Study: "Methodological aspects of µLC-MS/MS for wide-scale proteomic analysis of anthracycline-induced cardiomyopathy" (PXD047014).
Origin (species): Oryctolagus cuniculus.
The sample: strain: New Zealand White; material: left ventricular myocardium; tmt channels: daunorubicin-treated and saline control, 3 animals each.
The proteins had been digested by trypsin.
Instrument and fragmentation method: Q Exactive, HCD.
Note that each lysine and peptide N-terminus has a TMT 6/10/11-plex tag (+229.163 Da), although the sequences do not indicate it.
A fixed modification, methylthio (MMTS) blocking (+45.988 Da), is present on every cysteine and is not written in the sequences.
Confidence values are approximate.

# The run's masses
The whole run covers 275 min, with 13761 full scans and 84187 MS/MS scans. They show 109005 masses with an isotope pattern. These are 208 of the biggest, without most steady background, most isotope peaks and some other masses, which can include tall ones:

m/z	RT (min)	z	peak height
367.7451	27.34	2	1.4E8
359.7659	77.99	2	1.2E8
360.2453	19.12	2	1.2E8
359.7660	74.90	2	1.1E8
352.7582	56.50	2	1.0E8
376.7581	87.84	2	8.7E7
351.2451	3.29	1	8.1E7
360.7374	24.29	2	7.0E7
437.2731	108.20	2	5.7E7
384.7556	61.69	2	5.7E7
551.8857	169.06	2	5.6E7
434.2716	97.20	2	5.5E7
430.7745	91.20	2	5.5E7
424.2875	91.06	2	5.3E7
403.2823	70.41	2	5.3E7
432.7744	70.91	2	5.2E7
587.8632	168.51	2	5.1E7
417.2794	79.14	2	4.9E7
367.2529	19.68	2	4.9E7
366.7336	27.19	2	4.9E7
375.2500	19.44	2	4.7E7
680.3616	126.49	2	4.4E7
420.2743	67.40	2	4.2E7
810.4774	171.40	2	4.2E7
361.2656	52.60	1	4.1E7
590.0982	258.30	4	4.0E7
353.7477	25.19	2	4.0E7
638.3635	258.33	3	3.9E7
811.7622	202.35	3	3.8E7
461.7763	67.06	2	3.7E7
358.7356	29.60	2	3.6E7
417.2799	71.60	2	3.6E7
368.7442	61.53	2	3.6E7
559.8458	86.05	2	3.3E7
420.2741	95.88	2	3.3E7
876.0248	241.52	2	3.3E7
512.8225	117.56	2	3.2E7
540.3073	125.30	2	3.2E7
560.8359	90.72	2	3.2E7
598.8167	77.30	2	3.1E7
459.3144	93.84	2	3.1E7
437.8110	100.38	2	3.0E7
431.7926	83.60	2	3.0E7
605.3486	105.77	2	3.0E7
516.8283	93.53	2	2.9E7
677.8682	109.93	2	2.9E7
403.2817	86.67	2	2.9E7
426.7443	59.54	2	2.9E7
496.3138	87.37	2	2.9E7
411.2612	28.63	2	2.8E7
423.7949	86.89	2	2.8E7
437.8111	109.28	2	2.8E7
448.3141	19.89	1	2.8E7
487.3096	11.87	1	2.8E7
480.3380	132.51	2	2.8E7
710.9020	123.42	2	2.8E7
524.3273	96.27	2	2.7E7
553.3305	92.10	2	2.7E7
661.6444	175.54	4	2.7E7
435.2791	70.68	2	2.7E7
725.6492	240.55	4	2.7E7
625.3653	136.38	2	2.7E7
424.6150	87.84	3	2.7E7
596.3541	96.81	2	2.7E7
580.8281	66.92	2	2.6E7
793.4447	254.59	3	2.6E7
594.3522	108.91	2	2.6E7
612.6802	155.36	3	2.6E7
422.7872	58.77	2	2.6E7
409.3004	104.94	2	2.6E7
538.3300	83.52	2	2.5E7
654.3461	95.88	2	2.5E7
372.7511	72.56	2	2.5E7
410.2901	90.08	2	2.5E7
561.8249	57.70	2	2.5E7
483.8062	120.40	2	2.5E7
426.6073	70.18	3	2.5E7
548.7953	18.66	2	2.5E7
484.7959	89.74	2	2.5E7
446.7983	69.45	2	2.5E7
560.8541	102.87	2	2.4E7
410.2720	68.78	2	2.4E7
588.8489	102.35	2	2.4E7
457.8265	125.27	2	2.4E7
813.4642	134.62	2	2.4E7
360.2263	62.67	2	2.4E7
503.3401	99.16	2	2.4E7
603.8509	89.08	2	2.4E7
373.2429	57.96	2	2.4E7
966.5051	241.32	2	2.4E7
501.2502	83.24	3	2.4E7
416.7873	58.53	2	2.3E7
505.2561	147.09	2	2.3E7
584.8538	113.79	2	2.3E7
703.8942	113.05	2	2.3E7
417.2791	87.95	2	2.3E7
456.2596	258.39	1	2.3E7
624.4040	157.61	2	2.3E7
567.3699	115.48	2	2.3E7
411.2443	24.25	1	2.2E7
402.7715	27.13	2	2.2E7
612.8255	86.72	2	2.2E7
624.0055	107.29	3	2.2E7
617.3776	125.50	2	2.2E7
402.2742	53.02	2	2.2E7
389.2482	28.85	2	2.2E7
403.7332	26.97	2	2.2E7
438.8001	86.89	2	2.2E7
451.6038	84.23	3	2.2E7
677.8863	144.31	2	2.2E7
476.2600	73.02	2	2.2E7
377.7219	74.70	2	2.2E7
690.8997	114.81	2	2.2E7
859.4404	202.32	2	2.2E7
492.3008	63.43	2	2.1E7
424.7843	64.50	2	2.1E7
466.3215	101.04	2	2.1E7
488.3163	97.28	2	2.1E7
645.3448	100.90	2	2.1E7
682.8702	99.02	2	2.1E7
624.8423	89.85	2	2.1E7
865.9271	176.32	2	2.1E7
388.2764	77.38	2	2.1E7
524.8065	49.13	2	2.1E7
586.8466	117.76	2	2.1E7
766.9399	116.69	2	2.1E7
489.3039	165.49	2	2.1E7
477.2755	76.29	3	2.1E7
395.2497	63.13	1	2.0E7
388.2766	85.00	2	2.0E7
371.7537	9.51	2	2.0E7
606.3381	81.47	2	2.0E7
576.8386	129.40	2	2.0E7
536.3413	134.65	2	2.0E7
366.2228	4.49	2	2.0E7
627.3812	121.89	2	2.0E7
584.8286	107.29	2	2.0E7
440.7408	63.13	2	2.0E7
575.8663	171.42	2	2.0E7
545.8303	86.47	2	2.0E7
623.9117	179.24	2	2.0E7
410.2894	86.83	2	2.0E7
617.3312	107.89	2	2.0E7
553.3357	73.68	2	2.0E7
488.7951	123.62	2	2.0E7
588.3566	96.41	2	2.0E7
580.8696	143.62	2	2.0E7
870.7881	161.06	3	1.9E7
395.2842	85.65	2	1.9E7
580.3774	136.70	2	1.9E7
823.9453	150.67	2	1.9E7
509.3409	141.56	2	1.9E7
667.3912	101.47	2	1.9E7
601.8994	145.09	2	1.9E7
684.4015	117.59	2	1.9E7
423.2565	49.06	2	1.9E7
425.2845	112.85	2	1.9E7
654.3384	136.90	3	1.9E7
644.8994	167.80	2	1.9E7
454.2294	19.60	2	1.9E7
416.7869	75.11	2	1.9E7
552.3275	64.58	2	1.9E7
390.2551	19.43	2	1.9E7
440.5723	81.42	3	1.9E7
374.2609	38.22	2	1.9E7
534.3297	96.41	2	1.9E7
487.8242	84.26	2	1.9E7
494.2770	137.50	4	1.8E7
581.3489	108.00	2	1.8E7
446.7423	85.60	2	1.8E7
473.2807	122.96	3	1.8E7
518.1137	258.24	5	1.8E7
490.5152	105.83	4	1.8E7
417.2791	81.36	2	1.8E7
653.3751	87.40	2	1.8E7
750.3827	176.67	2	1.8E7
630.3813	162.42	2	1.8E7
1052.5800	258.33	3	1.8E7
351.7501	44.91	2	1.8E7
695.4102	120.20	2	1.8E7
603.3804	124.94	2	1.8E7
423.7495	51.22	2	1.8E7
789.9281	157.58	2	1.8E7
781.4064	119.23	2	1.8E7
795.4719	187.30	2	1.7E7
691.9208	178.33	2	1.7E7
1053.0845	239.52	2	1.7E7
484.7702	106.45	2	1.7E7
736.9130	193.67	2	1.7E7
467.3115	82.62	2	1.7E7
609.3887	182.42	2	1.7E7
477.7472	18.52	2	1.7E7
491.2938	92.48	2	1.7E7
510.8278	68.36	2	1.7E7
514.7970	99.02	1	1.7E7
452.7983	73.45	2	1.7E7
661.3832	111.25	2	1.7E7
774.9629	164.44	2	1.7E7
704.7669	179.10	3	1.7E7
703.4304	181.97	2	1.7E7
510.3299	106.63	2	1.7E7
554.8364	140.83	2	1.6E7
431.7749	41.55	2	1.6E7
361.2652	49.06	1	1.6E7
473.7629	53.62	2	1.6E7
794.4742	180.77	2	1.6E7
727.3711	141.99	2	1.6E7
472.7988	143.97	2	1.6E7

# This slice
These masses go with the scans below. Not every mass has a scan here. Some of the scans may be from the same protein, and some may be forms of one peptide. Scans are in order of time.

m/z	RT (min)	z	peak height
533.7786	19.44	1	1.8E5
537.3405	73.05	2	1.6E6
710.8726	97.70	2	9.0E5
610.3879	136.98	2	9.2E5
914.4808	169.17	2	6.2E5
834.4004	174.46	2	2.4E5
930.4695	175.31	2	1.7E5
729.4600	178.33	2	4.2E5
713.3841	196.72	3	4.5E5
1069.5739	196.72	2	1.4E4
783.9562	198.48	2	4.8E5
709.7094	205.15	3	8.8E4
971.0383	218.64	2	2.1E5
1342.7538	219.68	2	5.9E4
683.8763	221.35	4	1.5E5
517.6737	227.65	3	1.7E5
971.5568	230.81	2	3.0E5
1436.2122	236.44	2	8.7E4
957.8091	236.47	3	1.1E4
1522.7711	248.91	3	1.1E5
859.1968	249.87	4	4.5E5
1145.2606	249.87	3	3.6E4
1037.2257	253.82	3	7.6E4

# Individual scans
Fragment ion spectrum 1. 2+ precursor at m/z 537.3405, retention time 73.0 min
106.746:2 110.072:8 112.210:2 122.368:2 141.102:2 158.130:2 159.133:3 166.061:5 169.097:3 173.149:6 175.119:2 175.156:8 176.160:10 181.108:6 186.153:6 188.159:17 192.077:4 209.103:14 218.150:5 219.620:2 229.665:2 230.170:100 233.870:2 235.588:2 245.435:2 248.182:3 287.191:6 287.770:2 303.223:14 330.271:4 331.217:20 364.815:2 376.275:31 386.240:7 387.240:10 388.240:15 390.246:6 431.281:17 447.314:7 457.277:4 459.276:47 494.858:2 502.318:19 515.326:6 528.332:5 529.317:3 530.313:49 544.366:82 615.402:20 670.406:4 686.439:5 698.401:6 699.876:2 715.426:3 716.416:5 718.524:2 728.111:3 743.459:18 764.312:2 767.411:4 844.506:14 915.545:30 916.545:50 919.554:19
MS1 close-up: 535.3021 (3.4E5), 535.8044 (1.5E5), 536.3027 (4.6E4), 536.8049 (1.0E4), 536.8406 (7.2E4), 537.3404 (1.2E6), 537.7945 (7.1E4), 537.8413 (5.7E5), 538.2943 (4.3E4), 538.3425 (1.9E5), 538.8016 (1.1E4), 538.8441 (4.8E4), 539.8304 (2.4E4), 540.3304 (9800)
Interpretation: TGAAPAK 85%
Peak assignments:
internal AP-CO	141.102
internal AP	169.097
tag ion	230.170
a1	303.223
b1	331.217
y1	376.275
b2	388.240
a3	431.281
y2	447.314
b3	459.276
a4	502.318
p-H2O 2+	528.332
b4	530.313
y3	544.366
y4	615.402
a6	670.406
y5	686.439
b6	698.401
y6	743.459

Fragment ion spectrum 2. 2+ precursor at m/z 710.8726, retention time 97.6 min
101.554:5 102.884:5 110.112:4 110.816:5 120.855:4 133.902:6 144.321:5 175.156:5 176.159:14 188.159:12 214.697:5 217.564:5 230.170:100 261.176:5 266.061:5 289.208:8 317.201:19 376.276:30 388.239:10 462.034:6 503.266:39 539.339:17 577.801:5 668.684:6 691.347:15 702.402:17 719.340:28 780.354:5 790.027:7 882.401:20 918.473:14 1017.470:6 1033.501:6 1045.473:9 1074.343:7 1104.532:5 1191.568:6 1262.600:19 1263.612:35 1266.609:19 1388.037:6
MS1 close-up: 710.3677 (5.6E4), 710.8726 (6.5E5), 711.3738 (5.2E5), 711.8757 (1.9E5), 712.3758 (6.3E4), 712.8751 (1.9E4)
Interpretation: SADSEYYK 99%
Source protein: Calsequestrin-2 (CASQ2, P31235)
Peak assignments:
tag ion	230.170
a1	289.208
b1	317.201
y1	376.276
b2	388.239
b3	503.266
y2	539.339
a5	691.347
y3	702.402
b5	719.340
b6	882.401
y5	918.473
a7	1017.470
y6	1033.501
b7	1045.473
y7	1104.532

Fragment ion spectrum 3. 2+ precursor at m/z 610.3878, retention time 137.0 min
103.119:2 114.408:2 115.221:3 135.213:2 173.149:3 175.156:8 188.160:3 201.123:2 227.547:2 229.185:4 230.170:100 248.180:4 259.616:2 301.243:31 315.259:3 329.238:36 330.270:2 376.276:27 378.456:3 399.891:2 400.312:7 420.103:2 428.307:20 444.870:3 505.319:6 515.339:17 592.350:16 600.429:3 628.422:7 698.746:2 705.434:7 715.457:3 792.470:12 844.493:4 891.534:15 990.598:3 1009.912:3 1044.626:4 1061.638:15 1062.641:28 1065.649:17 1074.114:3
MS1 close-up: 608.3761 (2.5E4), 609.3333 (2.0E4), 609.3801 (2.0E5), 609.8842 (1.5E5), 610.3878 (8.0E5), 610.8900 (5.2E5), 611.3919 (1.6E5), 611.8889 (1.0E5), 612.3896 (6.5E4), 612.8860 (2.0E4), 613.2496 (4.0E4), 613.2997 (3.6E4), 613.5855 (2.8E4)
Interpretation: VVSLSEK 99%
Source protein: Calsequestrin-2 (CASQ2, P31235)
Peak assignments:
internal SL	201.123
tag ion	230.170
a1	301.243
b1	329.238
y1	376.276
a2	400.312
b2	428.307
y2	505.319
b3	515.339
y3	592.350
a4	600.429
b4	628.422
y4	705.434
b5	715.457
y5	792.470
b6	844.493
y6	891.534

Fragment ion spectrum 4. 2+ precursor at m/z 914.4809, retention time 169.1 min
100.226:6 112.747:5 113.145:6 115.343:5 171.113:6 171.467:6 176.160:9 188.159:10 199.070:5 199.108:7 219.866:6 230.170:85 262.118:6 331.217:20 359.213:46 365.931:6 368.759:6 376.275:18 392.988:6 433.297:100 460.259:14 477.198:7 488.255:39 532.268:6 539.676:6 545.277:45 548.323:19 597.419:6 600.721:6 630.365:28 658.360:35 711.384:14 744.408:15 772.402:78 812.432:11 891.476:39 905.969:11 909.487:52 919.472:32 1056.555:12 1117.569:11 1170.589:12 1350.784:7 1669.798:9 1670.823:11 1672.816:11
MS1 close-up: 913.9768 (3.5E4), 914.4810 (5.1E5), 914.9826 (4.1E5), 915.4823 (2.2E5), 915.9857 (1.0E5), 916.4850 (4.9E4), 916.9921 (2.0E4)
Interpretation: EEGLNFPTYDGK 99%
Source protein: Calsequestrin-2 (CASQ2, P31235)
Peak assignments:
internal GL	171.113
internal PT	199.108
tag ion	230.170
internal NF	262.118
a1	331.217
b1	359.213
y1	376.275
y2	433.297
a2	460.259
internal PTYD	477.198
b2	488.255
b3	545.277
y3	548.323
a4	630.365
b4	658.360
y4	711.384
a5	744.408
b5	772.402
y5	812.432
y6-H2O	891.476
p-NH3 2+	905.969
y6	909.487
b6	919.472
y7	1056.555
b8	1117.569
y8	1170.589

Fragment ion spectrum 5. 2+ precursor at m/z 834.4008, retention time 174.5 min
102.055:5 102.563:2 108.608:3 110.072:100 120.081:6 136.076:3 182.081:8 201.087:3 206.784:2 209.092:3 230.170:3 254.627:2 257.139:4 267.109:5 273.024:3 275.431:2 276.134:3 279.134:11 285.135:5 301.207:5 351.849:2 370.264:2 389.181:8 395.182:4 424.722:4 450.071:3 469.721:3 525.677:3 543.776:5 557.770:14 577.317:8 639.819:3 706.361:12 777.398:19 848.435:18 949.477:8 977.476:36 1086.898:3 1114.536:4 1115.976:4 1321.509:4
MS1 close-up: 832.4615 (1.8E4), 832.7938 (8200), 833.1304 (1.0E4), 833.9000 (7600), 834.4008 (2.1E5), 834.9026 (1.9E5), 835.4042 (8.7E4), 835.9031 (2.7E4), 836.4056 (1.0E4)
Interpretation: AFEEAAEHFQPY 99%
Source protein: Calsequestrin-2 (CASQ2, P31235)
Peak assignments:
imm(E)	102.055
imm(H)	110.072
imm(F)	120.081
imm(Y)	136.076
y1	182.081
internal EA	201.087
tag ion	230.170
internal HF-CO	257.139
internal EH	267.109
internal FQ	276.134
y2	279.134
internal HF	285.135
b1	301.207
y3-H2O	389.181
b8 2+	557.770
b3	577.317
b4	706.361
b5	777.398
b6	848.435
a7	949.477
b7	977.476
b8	1114.536

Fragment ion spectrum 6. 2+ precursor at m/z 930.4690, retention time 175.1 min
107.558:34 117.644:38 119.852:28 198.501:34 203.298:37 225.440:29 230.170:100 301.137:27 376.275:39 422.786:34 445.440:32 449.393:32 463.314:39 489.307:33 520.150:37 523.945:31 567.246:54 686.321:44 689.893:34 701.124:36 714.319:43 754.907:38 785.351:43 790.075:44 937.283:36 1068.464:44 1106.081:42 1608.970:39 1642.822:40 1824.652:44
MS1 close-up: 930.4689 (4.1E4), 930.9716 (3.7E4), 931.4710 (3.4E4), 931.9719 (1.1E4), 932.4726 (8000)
Interpretation: SCTFAPADVTSEK 90%
Source protein: 3-hydroxyacyl-CoA dehydrogenase type-2 (HSD17B10, G1TES6)
Peak assignments:
tag ion	230.170
y1	376.275
b3	567.246
a4	686.321
b4	714.319
b5	785.351
b8	1068.464

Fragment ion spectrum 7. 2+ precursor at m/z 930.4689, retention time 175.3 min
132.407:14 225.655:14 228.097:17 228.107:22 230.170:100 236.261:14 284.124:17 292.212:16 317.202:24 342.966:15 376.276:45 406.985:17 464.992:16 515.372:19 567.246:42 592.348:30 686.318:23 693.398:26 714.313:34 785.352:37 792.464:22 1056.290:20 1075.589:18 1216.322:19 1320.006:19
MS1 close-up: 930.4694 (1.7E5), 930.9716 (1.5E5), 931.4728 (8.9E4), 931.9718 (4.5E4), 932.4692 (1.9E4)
Same precursor as scan 6 and at about the same time. Recurring here: that scan's b3, b4, b5 and y1.
Interpretation: SCTFAPADVTSEK 99%
Source protein: 3-hydroxyacyl-CoA dehydrogenase type-2 (HSD17B10, G1TES6)
Peak assignments:
tag ion	230.170
internal PAD	284.124
b1	317.202
y1	376.276
b3	567.246
y3	592.348
a4	686.318
y4	693.398
b4	714.313
b5	785.352
y5	792.464
y8	1075.589

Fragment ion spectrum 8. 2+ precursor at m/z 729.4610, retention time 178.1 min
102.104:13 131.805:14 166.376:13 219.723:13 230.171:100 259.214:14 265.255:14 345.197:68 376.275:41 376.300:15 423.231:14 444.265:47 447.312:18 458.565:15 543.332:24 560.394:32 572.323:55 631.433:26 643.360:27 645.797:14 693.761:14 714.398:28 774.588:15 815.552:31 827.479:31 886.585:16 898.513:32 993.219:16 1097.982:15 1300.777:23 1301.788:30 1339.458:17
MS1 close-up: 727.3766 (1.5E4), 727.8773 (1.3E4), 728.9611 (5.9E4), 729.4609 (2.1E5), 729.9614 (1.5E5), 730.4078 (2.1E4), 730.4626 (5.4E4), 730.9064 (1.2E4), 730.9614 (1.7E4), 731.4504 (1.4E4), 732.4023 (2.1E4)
Interpretation: DVQAALAIAK 99%
Source protein: 3-hydroxyacyl-CoA dehydrogenase type-2 (HSD17B10, G1TES6)
Peak assignments:
tag ion	230.171
b1	345.197
y1	376.275
b2	444.265
y2	447.312
y3	560.394
b3	572.323
y4	631.433
b4	643.360
b5	714.398
y6	815.552
b6	827.479
y7	886.585
b7	898.513

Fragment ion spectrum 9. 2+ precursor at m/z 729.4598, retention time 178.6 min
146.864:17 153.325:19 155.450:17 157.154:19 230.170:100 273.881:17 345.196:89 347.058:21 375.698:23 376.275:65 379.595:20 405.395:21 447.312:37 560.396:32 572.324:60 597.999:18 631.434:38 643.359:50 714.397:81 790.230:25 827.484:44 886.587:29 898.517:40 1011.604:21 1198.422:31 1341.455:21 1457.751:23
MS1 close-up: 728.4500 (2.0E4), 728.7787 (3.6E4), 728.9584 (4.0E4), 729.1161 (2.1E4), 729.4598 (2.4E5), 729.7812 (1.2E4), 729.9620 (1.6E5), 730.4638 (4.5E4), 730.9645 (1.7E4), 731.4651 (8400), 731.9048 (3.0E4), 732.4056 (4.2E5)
The same precursor as scan 8 and at about the same time. Recurring here: scan 8's b5, b6, b7, y1, y2, y3, y4 and y7.
Interpretation: DVQAALAIAK 99%
Source protein: 3-hydroxyacyl-CoA dehydrogenase type-2 (HSD17B10, G1TES6)
Peak assignments:
tag ion	230.170
b1	345.196
y1	376.275
y2	447.312
y3	560.396
b3	572.324
y4	631.434
b4	643.359
b5	714.397
b6	827.484
y7	886.587
b7	898.517
b8	1011.604

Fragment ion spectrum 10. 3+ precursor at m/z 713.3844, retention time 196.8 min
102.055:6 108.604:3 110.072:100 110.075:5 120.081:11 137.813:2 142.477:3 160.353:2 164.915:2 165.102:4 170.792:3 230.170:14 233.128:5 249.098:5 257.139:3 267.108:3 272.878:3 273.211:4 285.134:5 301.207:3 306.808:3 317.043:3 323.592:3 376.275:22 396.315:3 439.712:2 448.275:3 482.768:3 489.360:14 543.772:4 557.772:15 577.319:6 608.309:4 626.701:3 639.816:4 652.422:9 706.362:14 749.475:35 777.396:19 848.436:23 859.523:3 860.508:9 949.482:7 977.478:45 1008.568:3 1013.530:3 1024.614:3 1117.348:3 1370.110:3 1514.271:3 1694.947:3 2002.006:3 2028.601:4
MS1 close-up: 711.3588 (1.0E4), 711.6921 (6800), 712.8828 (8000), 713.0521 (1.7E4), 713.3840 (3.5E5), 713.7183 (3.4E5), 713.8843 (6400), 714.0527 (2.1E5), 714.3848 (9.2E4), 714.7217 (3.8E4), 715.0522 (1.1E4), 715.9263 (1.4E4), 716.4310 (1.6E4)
Relative to scan 5, this peptide measures about 470.34 Da heavier. The peaks in common include that scan's b1, b3, b4, b5, b6, b7 and b8 2+. Moved by the same mass: that scan's y1 to 652.422 (y3 here), y2 to 749.475 (y4 here).
Interpretation: AFEEAAEHFQPYIK 99%
Source protein: Calsequestrin-2 (CASQ2, P31235)
Peak assignments:
imm(E)	102.055
imm(H)	110.072
imm(F)	120.081
tag ion	230.170
internal EH-H2O	249.098
internal HF-CO	257.139
internal EH	267.108
a1	273.211
internal HF	285.134
b1	301.207
y1	376.275
b2	448.275
y2	489.360
b8 2+	557.772
b3	577.319
y3	652.422
b4	706.362
y4	749.475
b5	777.396
b6	848.436
y5-NH3	860.508
a7	949.482
b7	977.478

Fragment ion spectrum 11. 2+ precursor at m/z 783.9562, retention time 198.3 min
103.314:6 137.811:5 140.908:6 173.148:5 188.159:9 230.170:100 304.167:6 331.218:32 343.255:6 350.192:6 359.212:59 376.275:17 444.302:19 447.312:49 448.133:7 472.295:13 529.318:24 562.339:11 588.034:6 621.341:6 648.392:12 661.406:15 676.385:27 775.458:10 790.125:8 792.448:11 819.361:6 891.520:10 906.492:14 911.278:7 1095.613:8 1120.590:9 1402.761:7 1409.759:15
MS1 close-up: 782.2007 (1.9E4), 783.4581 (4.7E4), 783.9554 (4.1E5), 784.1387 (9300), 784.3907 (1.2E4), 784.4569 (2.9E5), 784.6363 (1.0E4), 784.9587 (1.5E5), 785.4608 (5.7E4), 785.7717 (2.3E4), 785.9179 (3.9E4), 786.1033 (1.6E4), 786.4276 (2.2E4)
Interpretation: EIGFVMVDAK 99%
Source protein: Calsequestrin-2 (CASQ2, P31235)
Peak assignments:
tag ion	230.170
internal GFV	304.167
a1	331.218
b1	359.212
y1	376.275
a2	444.302
y2	447.312
b2	472.295
b3	529.318
y3	562.339
a4	648.392
y4	661.406
b4	676.385
b5	775.458
y5	792.448
y6	891.520
b6	906.492
y8	1095.613
b8	1120.590

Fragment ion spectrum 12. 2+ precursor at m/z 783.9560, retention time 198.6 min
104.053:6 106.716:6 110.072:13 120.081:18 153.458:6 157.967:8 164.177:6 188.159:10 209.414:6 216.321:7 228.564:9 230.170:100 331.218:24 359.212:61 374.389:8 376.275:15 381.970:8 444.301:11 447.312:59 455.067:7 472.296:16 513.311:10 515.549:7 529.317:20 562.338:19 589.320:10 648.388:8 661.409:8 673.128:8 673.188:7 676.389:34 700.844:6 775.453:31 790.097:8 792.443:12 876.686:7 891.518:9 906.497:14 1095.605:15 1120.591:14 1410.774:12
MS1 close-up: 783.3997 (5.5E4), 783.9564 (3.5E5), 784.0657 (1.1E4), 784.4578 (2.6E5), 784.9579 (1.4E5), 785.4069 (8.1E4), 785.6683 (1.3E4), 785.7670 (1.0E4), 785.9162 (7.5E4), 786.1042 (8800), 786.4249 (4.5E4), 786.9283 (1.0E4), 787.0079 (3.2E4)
Same precursor as scan 11 and at about the same time. Recurring here: scan 11's b8, y1, y2, y3, y4, y5, y6 and y8.
Interpretation: EIGFVMVDAK 99%
Source protein: Calsequestrin-2 (CASQ2, P31235)
Peak assignments:
imm(M)	104.053
imm(F)	120.081
tag ion	230.170
a1	331.218
b1	359.212
y1	376.275
a2	444.301
y2	447.312
b2	472.296
b3	529.317
y3	562.338
a4	648.388
y4	661.409
b4	676.389
b5	775.453
y5	792.443
y6	891.518
b6	906.497
y8	1095.605
b8	1120.591

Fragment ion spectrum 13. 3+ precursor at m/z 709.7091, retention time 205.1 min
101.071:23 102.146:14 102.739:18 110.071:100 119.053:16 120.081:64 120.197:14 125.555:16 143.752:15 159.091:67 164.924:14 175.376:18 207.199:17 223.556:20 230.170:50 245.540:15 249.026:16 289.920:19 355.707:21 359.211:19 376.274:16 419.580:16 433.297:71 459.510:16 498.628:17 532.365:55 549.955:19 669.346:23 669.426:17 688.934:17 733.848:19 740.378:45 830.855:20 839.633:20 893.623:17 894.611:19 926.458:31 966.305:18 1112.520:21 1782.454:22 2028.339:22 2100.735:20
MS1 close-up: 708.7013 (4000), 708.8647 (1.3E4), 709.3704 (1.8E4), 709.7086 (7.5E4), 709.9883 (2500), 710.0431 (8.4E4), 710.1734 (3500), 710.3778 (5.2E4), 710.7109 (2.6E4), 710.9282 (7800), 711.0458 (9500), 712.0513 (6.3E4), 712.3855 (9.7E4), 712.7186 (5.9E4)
Interpretation: EYFAWEGAFQHVGK 99%
Source protein: Elongation factor 1-gamma (EEF1G, P29694)
Peak assignments:
imm(Q)	101.071
imm(H)	110.071
imm(F)	120.081
imm(W)	159.091
tag ion	230.170
b1	359.211
y1	376.274
y2	433.297
y3	532.365
b3	669.346
y4	669.426
b4	740.378
b5	926.458
b7	1112.520

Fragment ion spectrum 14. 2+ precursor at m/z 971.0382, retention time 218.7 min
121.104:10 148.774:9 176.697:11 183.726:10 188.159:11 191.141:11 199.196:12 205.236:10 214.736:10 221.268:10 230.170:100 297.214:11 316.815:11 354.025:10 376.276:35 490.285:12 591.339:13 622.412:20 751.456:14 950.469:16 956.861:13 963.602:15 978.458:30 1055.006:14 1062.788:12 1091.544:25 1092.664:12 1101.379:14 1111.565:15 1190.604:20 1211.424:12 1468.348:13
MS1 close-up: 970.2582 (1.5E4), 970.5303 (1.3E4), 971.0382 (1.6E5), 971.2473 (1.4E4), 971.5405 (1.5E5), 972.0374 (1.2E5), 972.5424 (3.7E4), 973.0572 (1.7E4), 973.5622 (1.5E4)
Interpretation: PYTEEELVEFVK 99%
Source protein: Calsequestrin-2 (CASQ2, P31235)
Peak assignments:
tag ion	230.170
y1	376.276
b2	490.285
b3	591.339
y3	622.412
y4	751.456
a6	950.469
y6	963.602
b6	978.458
b7	1091.544
y7	1092.664
b8	1190.604

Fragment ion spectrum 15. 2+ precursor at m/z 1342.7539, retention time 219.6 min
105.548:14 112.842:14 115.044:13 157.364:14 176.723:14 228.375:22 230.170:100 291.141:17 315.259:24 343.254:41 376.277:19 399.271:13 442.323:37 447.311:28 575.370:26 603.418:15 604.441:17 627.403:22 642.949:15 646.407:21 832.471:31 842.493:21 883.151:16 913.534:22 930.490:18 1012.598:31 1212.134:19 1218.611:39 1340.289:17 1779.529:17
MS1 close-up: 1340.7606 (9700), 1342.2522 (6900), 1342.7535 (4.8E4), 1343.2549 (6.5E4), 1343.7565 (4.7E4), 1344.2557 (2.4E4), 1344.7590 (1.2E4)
Interpretation: LVGQGASAVLLDLPSSDGEAQAK 99%
Source protein: 3-hydroxyacyl-CoA dehydrogenase type-2 (HSD17B10, G1TES6)
Peak assignments:
tag ion	230.170
a1	315.259
b1	343.254
y1	376.277
b2	442.323
y2	447.311
y3	575.370
b4	627.403
y4	646.407
y6	832.471
b7	842.493
b8	913.534
b9	1012.598
y10	1218.611

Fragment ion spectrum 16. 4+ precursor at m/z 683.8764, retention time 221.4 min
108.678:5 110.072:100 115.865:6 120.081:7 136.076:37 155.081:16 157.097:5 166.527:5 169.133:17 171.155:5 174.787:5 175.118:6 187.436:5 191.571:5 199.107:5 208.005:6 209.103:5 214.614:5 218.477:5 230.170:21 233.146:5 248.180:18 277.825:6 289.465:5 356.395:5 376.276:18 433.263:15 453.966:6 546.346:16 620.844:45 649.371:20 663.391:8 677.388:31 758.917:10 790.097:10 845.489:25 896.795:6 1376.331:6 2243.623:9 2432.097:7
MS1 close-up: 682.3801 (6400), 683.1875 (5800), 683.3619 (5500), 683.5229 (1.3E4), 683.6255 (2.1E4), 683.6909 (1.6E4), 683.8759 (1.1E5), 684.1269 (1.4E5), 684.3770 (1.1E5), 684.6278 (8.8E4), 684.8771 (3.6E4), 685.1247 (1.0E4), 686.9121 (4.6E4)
Interpretation: KYDLLCLYYHAPVSADK 99%
Source protein: Calsequestrin-2 (CASQ2, P31235)
Peak assignments:
imm(H)	110.072
imm(Y)	136.076
internal HA	209.103
tag ion	230.170
y1	376.276
b3 2+	433.263
b5 2+	546.346
b6 2+	620.844
y4	649.371
b7 2+	677.388
b8 2+	758.917
y6	845.489

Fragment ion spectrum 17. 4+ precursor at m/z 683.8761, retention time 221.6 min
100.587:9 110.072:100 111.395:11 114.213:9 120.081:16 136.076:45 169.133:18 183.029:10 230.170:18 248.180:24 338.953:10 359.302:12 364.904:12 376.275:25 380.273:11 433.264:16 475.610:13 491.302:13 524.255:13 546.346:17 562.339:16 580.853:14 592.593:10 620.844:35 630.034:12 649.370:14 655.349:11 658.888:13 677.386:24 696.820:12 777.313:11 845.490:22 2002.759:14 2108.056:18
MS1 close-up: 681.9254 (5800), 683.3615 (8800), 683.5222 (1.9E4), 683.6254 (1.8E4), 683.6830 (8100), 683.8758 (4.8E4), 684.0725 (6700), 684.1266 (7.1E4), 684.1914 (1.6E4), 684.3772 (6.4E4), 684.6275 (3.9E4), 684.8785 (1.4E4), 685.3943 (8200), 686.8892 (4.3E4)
The same precursor as scan 16 and at about the same time. Recurring here: that scan's b3 2+, b5 2+, b6 2+, b7 2+, y1, y4 and y6.
Interpretation: KYDLLCLYYHAPVSADK 99%
Source protein: Calsequestrin-2 (CASQ2, P31235)
Peak assignments:
imm(H)	110.072
imm(Y)	136.076
tag ion	230.170
y1	376.275
b3 2+	433.264
y2	491.302
b5 2+	546.346
y3	562.339
b6 2+	620.844
y4	649.370
b7 2+	677.386
y6	845.490

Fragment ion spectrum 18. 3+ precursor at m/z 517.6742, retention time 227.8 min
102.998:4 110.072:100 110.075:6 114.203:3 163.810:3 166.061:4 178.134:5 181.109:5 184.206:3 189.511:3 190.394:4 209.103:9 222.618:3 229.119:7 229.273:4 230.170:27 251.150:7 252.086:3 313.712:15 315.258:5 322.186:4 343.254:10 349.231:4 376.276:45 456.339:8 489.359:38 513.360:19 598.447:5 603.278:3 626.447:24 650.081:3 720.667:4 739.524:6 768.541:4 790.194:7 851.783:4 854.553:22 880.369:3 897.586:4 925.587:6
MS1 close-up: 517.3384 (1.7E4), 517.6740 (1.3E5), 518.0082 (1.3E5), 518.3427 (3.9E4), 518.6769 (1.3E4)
Interpretation: ILGLLDAHLK 99%
Source protein: Elongation factor 1-gamma (EEF1G, P29694)
Peak assignments:
imm(H)	110.072
internal AH-CO	181.109
internal AH	209.103
internal LD	229.119
tag ion	230.170
internal HL	251.150
y3 2+	313.712
a1	315.258
internal AHL	322.186
b1	343.254
y4 2+	349.231
y1	376.276
b2	456.339
y2	489.359
b3	513.360
a4	598.447
b4	626.447
b5	739.524
b6	854.553
b7	925.587

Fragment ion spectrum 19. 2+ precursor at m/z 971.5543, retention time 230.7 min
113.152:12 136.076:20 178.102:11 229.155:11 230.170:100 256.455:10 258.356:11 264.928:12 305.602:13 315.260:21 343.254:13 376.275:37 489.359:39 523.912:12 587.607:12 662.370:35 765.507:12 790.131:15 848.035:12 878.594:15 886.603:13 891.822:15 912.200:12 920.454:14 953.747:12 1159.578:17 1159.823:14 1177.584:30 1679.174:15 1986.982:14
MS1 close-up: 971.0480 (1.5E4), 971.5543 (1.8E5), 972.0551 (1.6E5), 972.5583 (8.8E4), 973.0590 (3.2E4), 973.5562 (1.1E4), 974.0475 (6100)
Interpretation: LGFDEEGSLYILK 99%
Source protein: Calsequestrin-2 (CASQ2, P31235)
Peak assignments:
imm(Y)	136.076
tag ion	230.170
a1	315.260
b1	343.254
y1	376.275
y2	489.359
b4	662.370
y4	765.507
y5	878.594
b6	920.454
b9-H2O	1159.578
b9	1177.584

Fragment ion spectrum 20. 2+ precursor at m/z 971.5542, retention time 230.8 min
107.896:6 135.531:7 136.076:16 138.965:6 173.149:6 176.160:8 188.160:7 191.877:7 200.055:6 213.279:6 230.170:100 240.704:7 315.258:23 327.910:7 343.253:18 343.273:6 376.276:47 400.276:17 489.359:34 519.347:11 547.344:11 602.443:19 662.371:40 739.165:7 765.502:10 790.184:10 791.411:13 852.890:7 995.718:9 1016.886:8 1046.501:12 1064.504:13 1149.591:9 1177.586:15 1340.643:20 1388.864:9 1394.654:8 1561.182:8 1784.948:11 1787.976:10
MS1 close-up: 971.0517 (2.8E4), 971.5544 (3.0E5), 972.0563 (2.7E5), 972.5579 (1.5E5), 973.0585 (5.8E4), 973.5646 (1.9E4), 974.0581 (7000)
The same precursor as scan 19 and at about the same time. The peaks in common include that scan's b1, b4, b9, y1, y2 and y4.
Interpretation: LGFDEEGSLYILK 99%
Source protein: Calsequestrin-2 (CASQ2, P31235)
Peak assignments:
imm(Y)	136.076
tag ion	230.170
a1	315.258
b1	343.253
y1	376.276
b2	400.276
y2	489.359
a3	519.347
b3	547.344
y3	602.443
b4	662.371
y4	765.502
b5	791.411
b8-H2O	1046.501
b8	1064.504
a9	1149.591
b9	1177.586
b10	1340.643

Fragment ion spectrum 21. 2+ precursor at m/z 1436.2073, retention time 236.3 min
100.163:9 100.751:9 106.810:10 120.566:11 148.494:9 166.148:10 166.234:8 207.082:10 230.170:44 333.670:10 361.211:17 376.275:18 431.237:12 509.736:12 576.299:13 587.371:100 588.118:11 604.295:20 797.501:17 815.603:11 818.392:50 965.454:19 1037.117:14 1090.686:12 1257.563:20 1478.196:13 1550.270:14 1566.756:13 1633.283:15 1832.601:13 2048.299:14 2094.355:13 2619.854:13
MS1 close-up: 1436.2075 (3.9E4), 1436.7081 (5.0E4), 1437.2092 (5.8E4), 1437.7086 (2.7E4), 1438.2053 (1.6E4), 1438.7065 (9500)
Interpretation: MNEVDFYEPFMDEPTPIPNK 90%
Source protein: Calsequestrin-2 (CASQ2, P31235)
Peak assignments:
tag ion	230.170
b1	361.211
y1	376.275
a3	576.299
y3	587.371
b3	604.295
y5	797.501
b5	818.392
b6	965.454
b8	1257.563

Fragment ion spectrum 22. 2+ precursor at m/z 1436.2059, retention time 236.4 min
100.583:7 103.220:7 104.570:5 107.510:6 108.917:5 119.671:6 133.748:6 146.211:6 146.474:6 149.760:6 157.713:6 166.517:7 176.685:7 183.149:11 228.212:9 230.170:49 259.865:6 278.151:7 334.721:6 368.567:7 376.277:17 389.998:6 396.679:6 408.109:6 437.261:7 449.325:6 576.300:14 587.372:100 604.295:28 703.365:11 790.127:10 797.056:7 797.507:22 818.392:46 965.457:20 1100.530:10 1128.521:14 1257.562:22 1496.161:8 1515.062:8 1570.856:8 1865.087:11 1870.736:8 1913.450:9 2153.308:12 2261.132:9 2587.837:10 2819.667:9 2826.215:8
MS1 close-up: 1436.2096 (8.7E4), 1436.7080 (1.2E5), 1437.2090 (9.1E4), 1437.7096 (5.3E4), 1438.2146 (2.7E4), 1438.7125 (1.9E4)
Same precursor as scan 21 and at about the same time. The peaks in common include scan 21's b3, b5, b6, b8, y1, y3 and y5.
Interpretation: MNEVDFYEPFMDEPTPIPNK 90%
Source protein: Calsequestrin-2 (CASQ2, P31235)
Peak assignments:
tag ion	230.170
y1	376.277
a3	576.300
y3	587.372
b3	604.295
b4	703.365
y5	797.507
b5	818.392
b6	965.457
a7	1100.530
b7	1128.521
b8	1257.562

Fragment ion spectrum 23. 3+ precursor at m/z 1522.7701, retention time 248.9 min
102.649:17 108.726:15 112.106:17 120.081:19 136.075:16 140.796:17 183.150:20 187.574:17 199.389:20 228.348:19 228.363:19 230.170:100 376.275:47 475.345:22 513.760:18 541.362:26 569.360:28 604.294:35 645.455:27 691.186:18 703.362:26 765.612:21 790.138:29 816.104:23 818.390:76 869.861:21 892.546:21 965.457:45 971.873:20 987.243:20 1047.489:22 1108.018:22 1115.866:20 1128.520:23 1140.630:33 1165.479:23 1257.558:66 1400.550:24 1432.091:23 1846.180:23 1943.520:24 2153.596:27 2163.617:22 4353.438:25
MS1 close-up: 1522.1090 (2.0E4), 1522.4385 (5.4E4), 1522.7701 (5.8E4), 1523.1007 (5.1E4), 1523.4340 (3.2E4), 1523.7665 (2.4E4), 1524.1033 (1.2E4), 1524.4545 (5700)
Interpretation: MNEVDFYEPFMDEPTPIPNKPYTEEELVEFVK at M+2 90%
Source protein: Calsequestrin-2 (CASQ2, P31235)
Peak assignments:
imm(F)	120.081
imm(Y)	136.075
tag ion	230.170
y1	376.275
y2	475.345
internal PNK	569.360
b3	604.294
b4	703.362
b5	818.390
b6	965.457
b7	1128.520
y15 2+	1140.630
b8	1257.558

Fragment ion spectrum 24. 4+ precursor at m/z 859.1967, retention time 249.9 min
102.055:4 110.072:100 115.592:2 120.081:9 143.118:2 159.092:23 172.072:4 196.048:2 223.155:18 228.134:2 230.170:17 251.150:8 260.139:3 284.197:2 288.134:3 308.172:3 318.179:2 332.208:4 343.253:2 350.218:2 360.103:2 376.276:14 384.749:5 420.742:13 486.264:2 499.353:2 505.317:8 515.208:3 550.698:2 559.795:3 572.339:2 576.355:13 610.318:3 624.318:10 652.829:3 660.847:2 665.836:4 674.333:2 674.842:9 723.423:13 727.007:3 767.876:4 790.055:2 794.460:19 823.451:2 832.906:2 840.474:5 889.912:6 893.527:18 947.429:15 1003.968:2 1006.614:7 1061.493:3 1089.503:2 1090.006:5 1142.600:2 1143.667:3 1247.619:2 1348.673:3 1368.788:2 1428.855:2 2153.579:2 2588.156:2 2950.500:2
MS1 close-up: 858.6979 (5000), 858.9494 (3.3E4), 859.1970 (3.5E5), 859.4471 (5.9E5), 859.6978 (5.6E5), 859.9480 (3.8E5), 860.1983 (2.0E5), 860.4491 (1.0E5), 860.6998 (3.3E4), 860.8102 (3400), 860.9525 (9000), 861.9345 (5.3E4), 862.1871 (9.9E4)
Interpretation: LRPEDMFETWEDDLNGIHIVAFAEK 99%
Source protein: a variant or close relative of Calsequestrin-2 (CASQ2, P31235)
Peak assignments:
imm(E)	102.055
imm(H)	110.072
imm(F)	120.081
imm(W)	159.092
internal NG	172.072
internal IH-CO	223.155
internal LN	228.134
tag ion	230.170
internal IH	251.150
internal TW-CO	260.139
internal IVA	284.197
internal TW	288.134
internal GIH	308.172
internal VAF	318.179
b1	343.253
internal HIV	350.218
internal EDD	360.103
y1	376.276
b5 2+	420.742
b6 2+	486.264
b2	499.353
y2	505.317
b7 2+	559.795
y8 2+	572.339
y3	576.355
b8 2+	624.318
b9-H2O 2+	665.836
b9 2+	674.842
y4	723.423
b10 2+	767.876
y5	794.460
b5-NH3	823.451
b5	840.474
b12 2+	889.912
y6	893.527
b13 2+	947.429
b14 2+	1003.968
y7	1006.614
b16 2+	1089.503
b16 2+ isotope	1090.006
y8	1143.667
b8	1247.619
b9	1348.673

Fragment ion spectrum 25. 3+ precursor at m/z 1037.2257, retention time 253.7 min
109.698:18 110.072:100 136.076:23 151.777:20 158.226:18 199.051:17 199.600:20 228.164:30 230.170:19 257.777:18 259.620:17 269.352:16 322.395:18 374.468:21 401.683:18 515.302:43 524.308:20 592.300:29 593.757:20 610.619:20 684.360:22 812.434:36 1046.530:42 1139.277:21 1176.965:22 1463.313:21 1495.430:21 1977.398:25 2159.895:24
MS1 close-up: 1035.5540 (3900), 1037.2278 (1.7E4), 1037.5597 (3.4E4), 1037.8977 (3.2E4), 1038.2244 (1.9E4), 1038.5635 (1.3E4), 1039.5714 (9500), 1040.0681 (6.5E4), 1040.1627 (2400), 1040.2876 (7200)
Interpretation: LGDPAEYAHLAQTIIENPFLNGEVIR 60%
Source protein: 3-hydroxyacyl-CoA dehydrogenase type-2 (HSD17B10, G1TES6), if the peptide is right
Peak assignments:
imm(H)	110.072
imm(Y)	136.076
tag ion	230.170
b3	515.302
b9 2+	592.300
b11 2+	684.360
b6	812.434
b8	1046.530

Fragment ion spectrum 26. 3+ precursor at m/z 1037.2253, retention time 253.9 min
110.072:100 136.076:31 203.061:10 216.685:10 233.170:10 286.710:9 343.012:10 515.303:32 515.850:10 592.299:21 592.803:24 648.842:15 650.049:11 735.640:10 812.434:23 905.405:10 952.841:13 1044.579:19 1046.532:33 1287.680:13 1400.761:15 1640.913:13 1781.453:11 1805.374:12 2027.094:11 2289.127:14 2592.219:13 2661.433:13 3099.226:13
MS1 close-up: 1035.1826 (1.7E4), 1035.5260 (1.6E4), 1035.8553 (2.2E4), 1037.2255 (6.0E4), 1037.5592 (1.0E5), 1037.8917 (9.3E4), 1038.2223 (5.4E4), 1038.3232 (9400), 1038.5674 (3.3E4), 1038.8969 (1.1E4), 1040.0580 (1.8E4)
Interpretation: LGDPAEYAHLAQTIIENPFLNGEVIR 90%
Source protein: 3-hydroxyacyl-CoA dehydrogenase type-2 (HSD17B10, G1TES6)
Peak assignments:
imm(H)	110.072
imm(Y)	136.076
b3	515.303
b9 2+	592.299
b9 2+ isotope	592.803
b10 2+	648.842
b6	812.434
y9	1044.579
b8	1046.532
y11	1287.680
y12	1400.761

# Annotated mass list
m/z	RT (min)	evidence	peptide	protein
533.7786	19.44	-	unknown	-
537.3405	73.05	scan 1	TGAAPAK	-
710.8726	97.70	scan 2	SADSEYYK	CASQ2
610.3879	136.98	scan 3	VVSLSEK	CASQ2
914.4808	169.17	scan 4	EEGLNFPTYDGK	CASQ2
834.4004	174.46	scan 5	AFEEAAEHFQPY	CASQ2
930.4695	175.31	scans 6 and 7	SCTFAPADVTSEK	HSD17B10
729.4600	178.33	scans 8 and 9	DVQAALAIAK	HSD17B10
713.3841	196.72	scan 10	AFEEAAEHFQPYIK	CASQ2
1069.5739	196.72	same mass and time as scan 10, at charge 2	AFEEAAEHFQPYIK	CASQ2
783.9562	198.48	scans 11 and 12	EIGFVMVDAK	CASQ2
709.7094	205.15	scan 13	EYFAWEGAFQHVGK	EEF1G
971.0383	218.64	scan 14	PYTEEELVEFVK	CASQ2
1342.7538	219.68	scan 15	LVGQGASAVLLDLPSSDGEAQAK	HSD17B10
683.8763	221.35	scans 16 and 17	KYDLLCLYYHAPVSADK	CASQ2
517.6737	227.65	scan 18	ILGLLDAHLK	EEF1G
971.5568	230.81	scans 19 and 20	LGFDEEGSLYILK	CASQ2
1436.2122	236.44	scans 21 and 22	MNEVDFYEPFMDEPTPIPNK	CASQ2
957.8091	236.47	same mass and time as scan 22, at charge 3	MNEVDFYEPFMDEPTPIPNK	CASQ2
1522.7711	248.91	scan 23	MNEVDFYEPFMDEPTPIPNKPYTEEELVEFVK at M+2	CASQ2
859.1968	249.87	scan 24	LRPEDMFETWEDDLNGIHIVAFAEK	a variant or close relative of CASQ2
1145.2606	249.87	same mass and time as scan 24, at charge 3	LRPEDMFETWEDDLNGIHIVAFAEK	a variant or close relative of CASQ2
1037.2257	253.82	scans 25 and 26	LGDPAEYAHLAQTIIENPFLNGEVIR	HSD17B10

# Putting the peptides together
- Scans 2, 3, 4, 5, 10, 11, 12, 14, 16, 17, 19, 20, 21, 22, 23 and 24: 12 peptides of Calsequestrin-2 (CASQ2, P31235) or of its close relatives.
- Scans 6, 7, 8, 9, 15 and 26: 4 peptides of 3-hydroxyacyl-CoA dehydrogenase type-2 (HSD17B10, G1TES6). These scans cover residues 129-151, 156-178 and 326-351 of its 383 residues. Scan 25 may belong here too.
- Scans 13 and 18: 2 peptides of Elongation factor 1-gamma (EEF1G, P29694). These scans cover residues 138-147 and 415-428 of its 437 residues.